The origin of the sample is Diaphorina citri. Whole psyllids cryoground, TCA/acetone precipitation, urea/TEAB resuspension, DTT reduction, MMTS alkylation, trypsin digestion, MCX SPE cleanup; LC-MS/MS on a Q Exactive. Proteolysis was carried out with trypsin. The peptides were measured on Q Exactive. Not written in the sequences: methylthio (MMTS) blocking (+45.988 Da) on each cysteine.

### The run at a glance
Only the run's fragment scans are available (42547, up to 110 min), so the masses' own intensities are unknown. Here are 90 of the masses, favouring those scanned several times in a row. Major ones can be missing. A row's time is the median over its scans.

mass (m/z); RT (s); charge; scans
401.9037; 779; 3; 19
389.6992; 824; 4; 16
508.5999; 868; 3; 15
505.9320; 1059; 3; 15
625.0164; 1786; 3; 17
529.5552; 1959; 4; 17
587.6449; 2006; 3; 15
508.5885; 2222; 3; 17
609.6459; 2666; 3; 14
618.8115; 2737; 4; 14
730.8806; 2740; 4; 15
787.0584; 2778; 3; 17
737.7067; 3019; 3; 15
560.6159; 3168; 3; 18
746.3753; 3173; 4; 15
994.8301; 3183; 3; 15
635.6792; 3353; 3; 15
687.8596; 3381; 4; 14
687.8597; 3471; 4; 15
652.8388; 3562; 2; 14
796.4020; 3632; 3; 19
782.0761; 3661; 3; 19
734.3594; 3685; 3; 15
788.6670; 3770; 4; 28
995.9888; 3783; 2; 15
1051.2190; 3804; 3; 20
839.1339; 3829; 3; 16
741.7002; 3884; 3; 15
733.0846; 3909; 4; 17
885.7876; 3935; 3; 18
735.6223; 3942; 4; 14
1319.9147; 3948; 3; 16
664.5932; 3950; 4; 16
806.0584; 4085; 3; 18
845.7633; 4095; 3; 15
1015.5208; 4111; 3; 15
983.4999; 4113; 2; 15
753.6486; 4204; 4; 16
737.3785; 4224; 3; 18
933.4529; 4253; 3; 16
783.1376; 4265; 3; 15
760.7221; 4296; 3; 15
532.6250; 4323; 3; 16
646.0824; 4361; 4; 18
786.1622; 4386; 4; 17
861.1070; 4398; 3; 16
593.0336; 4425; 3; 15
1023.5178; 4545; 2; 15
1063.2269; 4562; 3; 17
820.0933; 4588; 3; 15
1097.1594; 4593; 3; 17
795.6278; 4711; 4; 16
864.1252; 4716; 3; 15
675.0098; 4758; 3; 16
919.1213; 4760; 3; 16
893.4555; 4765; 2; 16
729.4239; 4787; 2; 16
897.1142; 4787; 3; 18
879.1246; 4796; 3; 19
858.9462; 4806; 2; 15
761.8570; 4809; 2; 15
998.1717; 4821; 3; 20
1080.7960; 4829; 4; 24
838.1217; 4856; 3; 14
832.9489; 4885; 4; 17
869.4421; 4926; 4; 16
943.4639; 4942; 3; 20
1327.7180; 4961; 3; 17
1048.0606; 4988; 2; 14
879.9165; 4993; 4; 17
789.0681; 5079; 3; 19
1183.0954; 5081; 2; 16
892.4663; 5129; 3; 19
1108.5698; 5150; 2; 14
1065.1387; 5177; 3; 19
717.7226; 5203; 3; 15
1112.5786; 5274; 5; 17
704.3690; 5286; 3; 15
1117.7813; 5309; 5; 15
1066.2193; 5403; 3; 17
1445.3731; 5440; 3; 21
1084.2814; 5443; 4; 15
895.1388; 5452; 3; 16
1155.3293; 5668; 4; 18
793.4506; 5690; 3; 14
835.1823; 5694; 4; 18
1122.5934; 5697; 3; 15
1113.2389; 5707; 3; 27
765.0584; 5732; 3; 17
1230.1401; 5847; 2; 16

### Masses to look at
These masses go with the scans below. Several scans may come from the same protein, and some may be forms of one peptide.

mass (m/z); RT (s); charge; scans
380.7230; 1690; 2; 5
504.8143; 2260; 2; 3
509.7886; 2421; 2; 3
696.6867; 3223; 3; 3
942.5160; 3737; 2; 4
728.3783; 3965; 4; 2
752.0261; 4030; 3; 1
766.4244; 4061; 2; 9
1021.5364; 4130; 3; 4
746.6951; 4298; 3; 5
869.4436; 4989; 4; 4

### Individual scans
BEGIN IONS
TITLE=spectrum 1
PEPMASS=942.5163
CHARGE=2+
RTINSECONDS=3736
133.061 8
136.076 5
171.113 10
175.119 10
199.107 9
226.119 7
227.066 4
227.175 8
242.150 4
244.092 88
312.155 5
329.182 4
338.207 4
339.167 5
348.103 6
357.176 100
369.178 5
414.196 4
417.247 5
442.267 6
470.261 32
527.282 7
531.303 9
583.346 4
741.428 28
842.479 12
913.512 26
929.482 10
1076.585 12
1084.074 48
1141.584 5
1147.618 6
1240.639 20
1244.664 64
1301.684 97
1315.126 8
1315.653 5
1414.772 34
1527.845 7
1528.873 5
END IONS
Identified fragments:
- 357.176: b3
- 1301.684: y12
- 244.092: b2
- 1244.664: y11
- 1414.772: y13
- 470.261: b4
- 741.428: y6
- 913.512: y8
- 1076.585: y9
- 842.479: y7
- 175.119: y1
- 171.113: LG internal
- 199.107: TP internal
- 227.175: LL internal
- 1527.845: y14
- 226.119: PQ internal
- 1147.618: y10
- 442.267: a4
- 136.076: immonium Y
- 339.167: b3-H2O
- 417.247: y3
- 227.066: b2-NH3
- 242.150: QL internal
- 583.346: b5
- 329.182: a3
Leading candidate: DQLLLGPAYATPQVLER
Estimated confidence: almost certain
Source protein: acetyl-CoA C-acyltransferase (LOC103511957, A0A1S3D5P3)

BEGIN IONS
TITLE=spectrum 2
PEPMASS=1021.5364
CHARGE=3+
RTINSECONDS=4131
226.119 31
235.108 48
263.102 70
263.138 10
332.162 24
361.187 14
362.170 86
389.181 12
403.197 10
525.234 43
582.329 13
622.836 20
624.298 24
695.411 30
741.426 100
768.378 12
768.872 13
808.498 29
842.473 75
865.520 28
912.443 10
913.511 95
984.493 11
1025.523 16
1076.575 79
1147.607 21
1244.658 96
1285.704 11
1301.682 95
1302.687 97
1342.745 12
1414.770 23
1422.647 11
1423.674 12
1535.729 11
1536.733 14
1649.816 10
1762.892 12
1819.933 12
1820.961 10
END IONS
Compared with scan 1, the neutral mass is about 1178.57 Da heavier. Recurring here: scan 1's y6, y7, y8, y9, y10, y11, y12 and y13. Shifted by that mass: that scan's b2 to 1422.647 (b12 here), b3 to 1535.729 (b13 here).
Identified fragments:
- 741.426: y6
- 1302.687: y12 iso1
- 1244.658: y11
- 1301.682: y12
- 913.511: y8
- 362.170: b3
- 1076.575: y9
- 842.473: y7
- 263.102: b2
- 235.108: a2
- 525.234: b4
- 226.119: PQ internal
- 695.411: PKDQLL internal
- 624.298: b5
- 332.162: PAY internal
- 1414.770: y13
- 1147.607: y10
- 622.836: y11++
- 1536.733: b13 iso1
- 582.329: PKDQL internal
- 389.181: GPAY internal
- 768.378: b13++
- 1422.647: b12
- 1535.729: b13
- 263.138: VY internal
- 403.197: PAYA internal
Leading candidate: DFVYVSQDPKDQLLLGPAYATPQVLER
Estimated confidence: almost certain
Source protein: acetyl-CoA C-acyltransferase (LOC103511957, A0A1S3D5P3)

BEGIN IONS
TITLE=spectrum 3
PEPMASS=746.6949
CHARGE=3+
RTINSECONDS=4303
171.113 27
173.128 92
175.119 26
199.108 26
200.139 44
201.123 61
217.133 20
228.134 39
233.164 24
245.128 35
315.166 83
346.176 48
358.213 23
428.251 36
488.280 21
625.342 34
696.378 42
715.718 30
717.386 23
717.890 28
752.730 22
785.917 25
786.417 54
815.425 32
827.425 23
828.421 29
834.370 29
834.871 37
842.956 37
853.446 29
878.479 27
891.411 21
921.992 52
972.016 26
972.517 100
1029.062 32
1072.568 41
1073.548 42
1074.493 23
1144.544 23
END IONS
Identified fragments:
- 346.176: b3
- 696.378: y6
- 625.342: y5
- 171.113: a2
- 199.108: b2
- 175.119: y1
- 827.425: y7
- 488.280: y4
Leading candidate: TPFLLSGTDYANMMAHELAR
Estimated confidence: highly likely
Source protein: acetyl-CoA C-acyltransferase (LOC103511957, A0A1S3D5P3)

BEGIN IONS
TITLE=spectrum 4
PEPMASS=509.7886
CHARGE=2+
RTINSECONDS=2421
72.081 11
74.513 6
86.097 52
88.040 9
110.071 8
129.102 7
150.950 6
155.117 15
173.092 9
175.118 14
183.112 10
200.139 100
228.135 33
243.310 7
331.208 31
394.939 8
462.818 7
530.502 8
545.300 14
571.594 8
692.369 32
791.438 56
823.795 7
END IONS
Identified fragments:
- 200.139: a2
- 791.438: y7
- 86.097: immonium L/I
- 228.135: b2
- 692.369: y6
- 331.208: y3
- 175.118: y1
- 545.300: y5
- 72.081: immonium V
- 88.040: immonium D
Leading candidate: NIVFVDGVR
Estimated confidence: almost certain
Source protein: acetyl-CoA C-acyltransferase (LOC103511957, A0A1S3D5P3)

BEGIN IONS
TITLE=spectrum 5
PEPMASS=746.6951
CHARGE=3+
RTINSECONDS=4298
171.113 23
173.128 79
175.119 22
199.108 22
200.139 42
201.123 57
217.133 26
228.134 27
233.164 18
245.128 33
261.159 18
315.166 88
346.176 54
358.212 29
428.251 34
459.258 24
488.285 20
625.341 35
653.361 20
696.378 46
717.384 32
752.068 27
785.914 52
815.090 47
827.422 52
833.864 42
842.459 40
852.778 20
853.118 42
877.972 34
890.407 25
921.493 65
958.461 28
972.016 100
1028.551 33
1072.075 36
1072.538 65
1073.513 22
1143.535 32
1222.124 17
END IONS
The same precursor as scan 3 and at about the same time. The peaks in common include that scan's b2, b3, y1, y4, y5, y6 and y7.
Identified fragments:
- 346.176: b3
- 827.422: y7
- 696.378: y6
- 833.864: y15++
- 625.341: y5
- 1143.535: y10
- 358.212: PFL internal
- 958.461: y8
- 890.407: y16++
- 459.258: b4
- 171.113: a2
- 175.119: y1
- 199.108: b2
- 488.285: y4
Leading candidate: TPFLLSGTDYANMMAHELAR
Estimated confidence: almost certain
Source protein: acetyl-CoA C-acyltransferase (LOC103511957, A0A1S3D5P3)

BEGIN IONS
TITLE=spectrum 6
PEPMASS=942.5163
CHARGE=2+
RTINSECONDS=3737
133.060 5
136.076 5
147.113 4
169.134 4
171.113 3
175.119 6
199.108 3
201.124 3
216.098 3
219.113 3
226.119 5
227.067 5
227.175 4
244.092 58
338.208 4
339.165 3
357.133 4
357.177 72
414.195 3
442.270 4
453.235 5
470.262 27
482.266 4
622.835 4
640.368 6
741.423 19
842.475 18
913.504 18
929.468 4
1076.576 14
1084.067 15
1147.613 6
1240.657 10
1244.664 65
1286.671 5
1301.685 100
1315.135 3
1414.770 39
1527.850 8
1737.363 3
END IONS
The same precursor as scan 1 and at about the same time. The peaks in common include that scan's y7, y8, y9, y10, y11, y12, y13 and y14.
Identified fragments:
- 1301.685: y12
- 357.177: b3
- 1244.664: y11
- 244.092: b2
- 1414.770: y13
- 470.262: b4
- 741.423: y6
- 842.475: y7
- 913.504: y8
- 1076.576: y9
- 1240.657: b12
- 1527.850: y14
- 175.119: y1
- 640.368: b6
- 1147.613: y10
- 136.076: immonium Y
- 453.235: b4-NH3
- 227.067: b2-NH3
- 226.119: PQ internal
- 227.175: LL internal
- 622.835: y11++
- 216.098: a2
- 171.113: LG internal
- 339.165: b3-H2O
- 199.108: TP internal
Leading candidate: DQLLLGPAYATPQVLER
Estimated confidence: almost certain
Source protein: acetyl-CoA C-acyltransferase (LOC103511957, A0A1S3D5P3)

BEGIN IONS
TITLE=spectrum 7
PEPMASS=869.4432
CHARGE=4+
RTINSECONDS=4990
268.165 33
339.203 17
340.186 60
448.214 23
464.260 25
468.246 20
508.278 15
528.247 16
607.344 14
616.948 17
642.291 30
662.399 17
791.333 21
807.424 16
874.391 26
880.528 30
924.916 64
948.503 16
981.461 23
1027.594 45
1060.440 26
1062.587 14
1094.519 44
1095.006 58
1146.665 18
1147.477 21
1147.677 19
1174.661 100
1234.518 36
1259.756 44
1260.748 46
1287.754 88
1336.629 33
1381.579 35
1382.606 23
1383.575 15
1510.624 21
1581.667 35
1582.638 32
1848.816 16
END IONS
Identified fragments:
- 1174.661: b10
- 1287.754: b11
- 924.916: y18++
- 340.186: IPE internal
- 1027.594: b9
- 1094.519: y21++
- 1259.756: a11
- 1234.518: y12
- 1581.667: y15
- 1381.579: y13
- 268.165: PAV internal
- 642.291: y6
- 880.528: b8
- 1060.440: y10
- 874.391: y8
- 981.461: y19++
- 448.214: y4
- 1147.477: y11
- 1510.624: y14
- 791.333: y15++
- 468.246: PAVAE internal
- 1147.677: a10 iso1
- 1146.665: a10
- 339.203: PAVA internal
- 616.948: y18+++
- 1848.816: y18
- 508.278: PELPA internal
- 607.344: PELPAV internal
Leading candidate: LLATIRPDFFIPELPAVAEFSSGETMGHSADR
Estimated confidence: highly likely
Source protein: acetyl-CoA C-acyltransferase (LOC103511957, A0A1S3D5P3)

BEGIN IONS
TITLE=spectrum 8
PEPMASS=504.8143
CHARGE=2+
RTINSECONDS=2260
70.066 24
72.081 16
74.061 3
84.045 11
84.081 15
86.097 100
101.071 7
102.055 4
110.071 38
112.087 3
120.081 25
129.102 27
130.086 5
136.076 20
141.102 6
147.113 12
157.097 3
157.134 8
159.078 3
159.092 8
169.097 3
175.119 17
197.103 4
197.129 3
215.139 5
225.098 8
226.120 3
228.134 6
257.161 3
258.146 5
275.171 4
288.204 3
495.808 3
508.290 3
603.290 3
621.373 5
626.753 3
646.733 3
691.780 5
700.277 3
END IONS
Identified fragments:
- 86.097: immonium L/I
- 110.071: immonium H
- 129.102: y1-H2O
- 84.081: immonium K-NH3
- 147.113: y1
- 84.045: immonium Q-NH3
- 225.098: b2
- 101.071: immonium Q
- 258.146: y2-NH3
- 130.086: y1-NH3
- 621.373: b6
- 275.171: y2
- 197.103: a2
- 257.161: y2-H2O
- 508.290: b5
- 495.808: precursor-H2O++
Leading candidate: HSLIGILQK
Estimated confidence: almost certain
Source protein: acetyl-CoA C-acyltransferase (LOC103511957, A0A1S3D5P3)

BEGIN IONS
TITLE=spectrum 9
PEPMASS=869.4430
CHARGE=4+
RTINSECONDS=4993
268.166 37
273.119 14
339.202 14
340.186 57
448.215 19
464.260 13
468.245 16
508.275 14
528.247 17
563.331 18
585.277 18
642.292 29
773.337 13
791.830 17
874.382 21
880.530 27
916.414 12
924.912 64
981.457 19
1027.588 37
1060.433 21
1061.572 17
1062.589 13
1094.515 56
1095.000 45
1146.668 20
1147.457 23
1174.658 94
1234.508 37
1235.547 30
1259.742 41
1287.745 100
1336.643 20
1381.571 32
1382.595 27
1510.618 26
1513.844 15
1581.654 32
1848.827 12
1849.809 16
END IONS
The same precursor as scan 7 and at about the same time. The peaks in common include scan 7's y12, y13, y14, y15, y18, y18++, y19++ and y21++.
Identified fragments:
- 1287.745: b11
- 1174.658: b10
- 924.912: y18++
- 340.186: IPE internal
- 1094.515: y21++
- 1259.742: a11
- 1234.508: y12
- 268.166: PAV internal
- 1027.588: b9
- 1581.654: y15
- 1381.571: y13
- 642.292: y6
- 880.530: b8
- 1510.618: y14
- 1147.457: y11
- 874.382: y8
- 1060.433: y10
- 1146.668: a10
- 448.215: y4
- 981.457: y19++
- 585.277: y5
- 468.245: PAVAE internal
- 1513.844: b13
- 273.119: y2-NH3
- 508.275: PELPA internal
- 339.202: PAVA internal
- 773.337: y7
- 916.414: y18-NH3++
- 1848.827: y18
Leading candidate: LLATIRPDFFIPELPAVAEFSSGETMGHSADR
Estimated confidence: almost certain
Source protein: acetyl-CoA C-acyltransferase (LOC103511957, A0A1S3D5P3)

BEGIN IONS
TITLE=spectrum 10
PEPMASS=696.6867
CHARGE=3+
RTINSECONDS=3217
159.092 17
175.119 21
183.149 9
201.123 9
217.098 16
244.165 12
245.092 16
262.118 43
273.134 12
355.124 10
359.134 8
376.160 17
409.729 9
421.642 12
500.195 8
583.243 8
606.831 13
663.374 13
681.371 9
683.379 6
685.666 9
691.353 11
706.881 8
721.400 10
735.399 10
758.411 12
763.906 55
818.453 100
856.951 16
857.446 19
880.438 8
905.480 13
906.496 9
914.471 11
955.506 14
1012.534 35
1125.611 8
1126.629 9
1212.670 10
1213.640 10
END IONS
Identified fragments:
- 818.453: y8
- 763.906: y16++
- 262.118: b2
- 1012.534: y10
- 175.119: y1
- 857.446: y17++ iso1
- 159.092: immonium W
- 376.160: b3
- 245.092: b2-NH3
- 856.951: y17++
- 955.506: y9
- 606.831: y12++
- 663.374: y13++
- 721.400: y7
- 735.399: y15++
- 1212.670: y12
- 201.123: SL internal
- 409.729: y8++
- 706.881: y14++
- 359.134: b3-NH3
- 1125.611: y11
Leading candidate: FNNWGGSLSIGHPFAATGVR
Estimated confidence: almost certain
Source protein: acetyl-CoA C-acyltransferase (LOC103511957, A0A1S3D5P3)

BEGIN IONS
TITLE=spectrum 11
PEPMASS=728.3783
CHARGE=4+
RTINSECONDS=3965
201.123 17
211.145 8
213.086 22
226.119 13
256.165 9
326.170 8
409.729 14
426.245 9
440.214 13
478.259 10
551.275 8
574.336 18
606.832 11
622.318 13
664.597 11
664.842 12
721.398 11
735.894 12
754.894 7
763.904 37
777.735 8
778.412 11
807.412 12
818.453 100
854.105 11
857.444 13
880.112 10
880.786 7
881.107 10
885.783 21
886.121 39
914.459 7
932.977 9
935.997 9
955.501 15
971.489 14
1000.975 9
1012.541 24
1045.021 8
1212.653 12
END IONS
Relative to scan 10, the neutral mass is about 822.45 Da heavier. Recurring here: that scan's y7, y8, y8++, y9, y10, y12, y12++ and y16++.
Identified fragments:
- 818.453: y8
- 886.121: y25+++ iso1
- 763.904: y16++
- 1012.541: y10
- 213.086: PD internal
- 885.783: y25+++
- 574.336: y6
- 201.123: SL internal
- 955.501: y9
- 409.729: y8++
- 440.214: PDLN internal
- 1212.653: y12
- 606.832: y12++
- 721.398: y7
- 478.259: y9++
- 256.165: b3
- 326.170: PDL internal
- 754.894: y16-H2O++
Leading candidate: VGVPDLNKFNNWGGSLSIGHPFAATGVR
Estimated confidence: highly likely
Source protein: acetyl-CoA C-acyltransferase (LOC103511957, A0A1S3D5P3)

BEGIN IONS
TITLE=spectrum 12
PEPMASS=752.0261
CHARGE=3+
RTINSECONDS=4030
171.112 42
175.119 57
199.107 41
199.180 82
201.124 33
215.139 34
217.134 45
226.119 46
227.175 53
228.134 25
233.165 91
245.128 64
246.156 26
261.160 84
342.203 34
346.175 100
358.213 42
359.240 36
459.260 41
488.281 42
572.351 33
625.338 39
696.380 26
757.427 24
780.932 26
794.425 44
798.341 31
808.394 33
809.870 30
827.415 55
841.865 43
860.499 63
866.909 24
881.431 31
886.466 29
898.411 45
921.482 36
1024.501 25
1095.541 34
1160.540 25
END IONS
Compared with scan 5, the neutral mass is about 15.99 Da heavier. The peaks in common include that scan's b2, b3, b4, y1, y4, y5, y6 and y7. Shifted by that mass, divided by the ion's charge: scan 5's y15++ to 841.865, y16++ to 898.411.
Identified fragments:
- 346.175: b3
- 233.165: FL-CO internal
- 261.160: FL internal
- 199.180: LL-CO internal
- 245.128: PF internal
- 175.119: y1
- 827.415: y7
- 227.175: LL internal
- 217.134: PF-CO internal
- 898.411: y16++
- 841.865: y15++
- 358.213: PFL internal
- 488.281: y4
- 171.112: a2
- 199.107: b2
- 459.260: b4
- 625.338: y5
- 359.240: y3
- 1095.541: b10
- 572.351: b5
- 201.124: LS internal
- 798.341: y14++
- 809.870: y15-CH4SO++
- 246.156: y2
- 696.380: y6
- 1024.501: y9-CH4SO
Leading candidate: TPFLLSGTDYANM[Oxidation]MAHELAR
Estimated confidence: highly likely
Source protein: acetyl-CoA C-acyltransferase (LOC103511957, A0A1S3D5P3)

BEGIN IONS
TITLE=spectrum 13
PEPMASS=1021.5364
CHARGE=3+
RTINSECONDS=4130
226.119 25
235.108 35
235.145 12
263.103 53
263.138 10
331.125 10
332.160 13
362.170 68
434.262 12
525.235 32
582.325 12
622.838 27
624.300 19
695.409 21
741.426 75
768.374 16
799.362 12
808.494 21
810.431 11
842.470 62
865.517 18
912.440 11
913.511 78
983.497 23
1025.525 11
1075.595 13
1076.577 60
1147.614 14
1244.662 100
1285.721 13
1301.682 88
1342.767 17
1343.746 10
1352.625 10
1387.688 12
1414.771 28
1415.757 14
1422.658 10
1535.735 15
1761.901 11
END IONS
Same precursor as scan 2 and at about the same time. Recurring here: that scan's y7, y8, y9, y10, y11, y11++, y12 and y13.
Identified fragments:
- 1244.662: y11
- 1301.682: y12
- 913.511: y8
- 741.426: y6
- 362.170: b3
- 842.470: y7
- 1076.577: y9
- 263.103: b2
- 235.108: a2
- 525.235: b4
- 1414.771: y13
- 622.838: y11++
- 226.119: PQ internal
- 695.409: PKDQLL internal
- 624.300: b5
- 768.374: b13++
- 1535.735: b13
- 1147.614: y10
- 332.160: PAY internal
- 235.145: VY-CO internal
- 582.325: PKDQL internal
- 1761.901: b15
- 263.138: VY internal
- 1422.658: b12
- 331.125: SQD internal
Leading candidate: DFVYVSQDPKDQLLLGPAYATPQVLER
Estimated confidence: almost certain
Source protein: acetyl-CoA C-acyltransferase (LOC103511957, A0A1S3D5P3)

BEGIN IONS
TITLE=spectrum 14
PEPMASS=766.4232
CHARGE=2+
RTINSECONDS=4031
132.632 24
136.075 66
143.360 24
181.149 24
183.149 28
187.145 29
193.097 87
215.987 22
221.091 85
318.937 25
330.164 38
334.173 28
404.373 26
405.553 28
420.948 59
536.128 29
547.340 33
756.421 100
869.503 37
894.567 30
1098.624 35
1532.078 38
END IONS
Identified fragments:
- 756.421: y7
- 193.097: a2
- 221.091: b2
- 136.075: immonium Y
- 330.164: LTD internal
- 869.503: y8
- 334.173: b3
Leading candidate: GYLTDILPIQVGDK
Estimated confidence: highly likely
Source protein: acetyl-CoA C-acyltransferase (LOC103511957, A0A1S3D5P3)

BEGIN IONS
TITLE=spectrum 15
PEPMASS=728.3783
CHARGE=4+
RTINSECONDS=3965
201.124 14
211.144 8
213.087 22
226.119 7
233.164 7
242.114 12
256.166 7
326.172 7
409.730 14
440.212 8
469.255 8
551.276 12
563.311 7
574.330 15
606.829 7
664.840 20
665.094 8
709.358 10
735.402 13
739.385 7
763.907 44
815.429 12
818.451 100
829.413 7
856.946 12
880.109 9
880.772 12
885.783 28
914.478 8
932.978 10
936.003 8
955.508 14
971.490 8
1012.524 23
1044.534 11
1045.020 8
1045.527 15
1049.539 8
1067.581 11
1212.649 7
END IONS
Same precursor as scan 11 and at about the same time. Shared peaks include scan 11's y8, y8++, y9, y10, y12, y12++, y16++ and y25+++.
Identified fragments:
- 818.451: y8
- 763.907: y16++
- 885.783: y25+++
- 1012.524: y10
- 213.087: PD internal
- 574.330: y6
- 409.730: y8++
- 955.508: y9
- 201.124: SL internal
- 735.402: y15++
- 856.946: y17++
- 1044.534: y20++
- 440.212: PDLN internal
- 469.255: y9-H2O++
- 739.385: y21+++
- 1212.649: y12
- 563.311: y11++
- 326.172: PDL internal
- 256.166: b3
- 606.829: y12++
Leading candidate: VGVPDLNKFNNWGGSLSIGHPFAATGVR
Estimated confidence: highly likely
Source protein: acetyl-CoA C-acyltransferase (LOC103511957, A0A1S3D5P3)

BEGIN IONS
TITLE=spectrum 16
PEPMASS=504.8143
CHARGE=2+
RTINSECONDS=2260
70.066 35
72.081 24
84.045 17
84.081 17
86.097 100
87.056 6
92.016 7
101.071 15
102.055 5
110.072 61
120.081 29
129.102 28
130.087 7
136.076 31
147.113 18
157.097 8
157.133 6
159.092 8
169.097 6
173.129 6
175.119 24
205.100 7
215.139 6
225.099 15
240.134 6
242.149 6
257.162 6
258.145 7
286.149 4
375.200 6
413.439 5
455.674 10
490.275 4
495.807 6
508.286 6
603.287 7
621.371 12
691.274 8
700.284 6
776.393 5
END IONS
Same precursor as scan 8 and at about the same time. The peaks in common include scan 8's b2, b5, b6 and y1.
Identified fragments:
- 86.097: immonium L/I
- 110.072: immonium H
- 129.102: y1-H2O
- 147.113: y1
- 84.081: immonium K-NH3
- 84.045: immonium Q-NH3
- 225.099: b2
- 101.071: immonium Q
- 621.371: b6
- 130.087: y1-NH3
- 258.145: y2-NH3
- 257.162: y2-H2O
- 508.286: b5
- 242.149: LQ internal
- 495.807: precursor-H2O++
- 490.275: b5-H2O
Leading candidate: HSLIGILQK
Estimated confidence: almost certain
Source protein: acetyl-CoA C-acyltransferase (LOC103511957, A0A1S3D5P3)

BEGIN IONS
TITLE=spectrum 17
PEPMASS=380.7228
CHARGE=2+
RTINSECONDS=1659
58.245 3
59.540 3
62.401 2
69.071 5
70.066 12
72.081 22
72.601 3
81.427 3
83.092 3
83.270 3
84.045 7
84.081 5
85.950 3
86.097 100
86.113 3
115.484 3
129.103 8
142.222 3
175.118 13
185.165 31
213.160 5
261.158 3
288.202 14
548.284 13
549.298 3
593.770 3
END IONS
Identified fragments: no assignments
Leading candidate: unidentified

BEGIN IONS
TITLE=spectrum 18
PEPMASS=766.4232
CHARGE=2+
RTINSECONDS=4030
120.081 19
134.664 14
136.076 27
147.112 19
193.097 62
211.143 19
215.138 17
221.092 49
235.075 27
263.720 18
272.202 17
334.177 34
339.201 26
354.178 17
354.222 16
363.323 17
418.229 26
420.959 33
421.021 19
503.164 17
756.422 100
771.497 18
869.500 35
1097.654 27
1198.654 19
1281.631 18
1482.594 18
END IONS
Same precursor as scan 14 and at about the same time. Shared peaks include scan 14's b2, b3, y7 and y8.
Identified fragments:
- 756.422: y7
- 193.097: a2
- 221.092: b2
- 869.500: y8
- 334.177: b3
- 136.076: immonium Y
- 418.229: y4
- 339.201: PIQ internal
- 1198.654: y11
- 211.143: LP internal
- 147.112: y1
- 215.138: LT internal
Leading candidate: GYLTDILPIQVGDK
Estimated confidence: highly likely
Source protein: acetyl-CoA C-acyltransferase (LOC103511957, A0A1S3D5P3)

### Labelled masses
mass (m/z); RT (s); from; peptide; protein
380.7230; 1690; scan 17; no label; -
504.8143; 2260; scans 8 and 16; HSLIGILQK; acetyl-CoA C-acyltransferase (A0A1S3D5P3)
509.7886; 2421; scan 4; NIVFVDGVR; acetyl-CoA C-acyltransferase (A0A1S3D5P3)
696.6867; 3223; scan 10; FNNWGGSLSIGHPFAATGVR; acetyl-CoA C-acyltransferase (A0A1S3D5P3)
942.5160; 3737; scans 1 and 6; DQLLLGPAYATPQVLER; acetyl-CoA C-acyltransferase (A0A1S3D5P3)
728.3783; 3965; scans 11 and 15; VGVPDLNKFNNWGGSLSIGHPFAATGVR; acetyl-CoA C-acyltransferase (A0A1S3D5P3)
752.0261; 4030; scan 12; TPFLLSGTDYANM[Oxidation]MAHELAR; acetyl-CoA C-acyltransferase (A0A1S3D5P3)
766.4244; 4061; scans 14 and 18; GYLTDILPIQVGDK; acetyl-CoA C-acyltransferase (A0A1S3D5P3)
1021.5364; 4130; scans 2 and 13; DFVYVSQDPKDQLLLGPAYATPQVLER; acetyl-CoA C-acyltransferase (A0A1S3D5P3)
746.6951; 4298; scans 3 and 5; TPFLLSGTDYANMMAHELAR; acetyl-CoA C-acyltransferase (A0A1S3D5P3)
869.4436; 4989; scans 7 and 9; LLATIRPDFFIPELPAVAEFSSGETMGHSADR; acetyl-CoA C-acyltransferase (A0A1S3D5P3)

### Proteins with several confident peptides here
- Scans 1, 2, 3, 4, 5, 6, 7, 8, 9, 10, 11, 12, 13, 14, 15, 16 and 18: 9 peptides of acetyl-CoA C-acyltransferase (LOC103511957, A0A1S3D5P3). These scans cover residues 48-85, 193-224, 254-267, 333-359 and 403-430 of its 472 residues.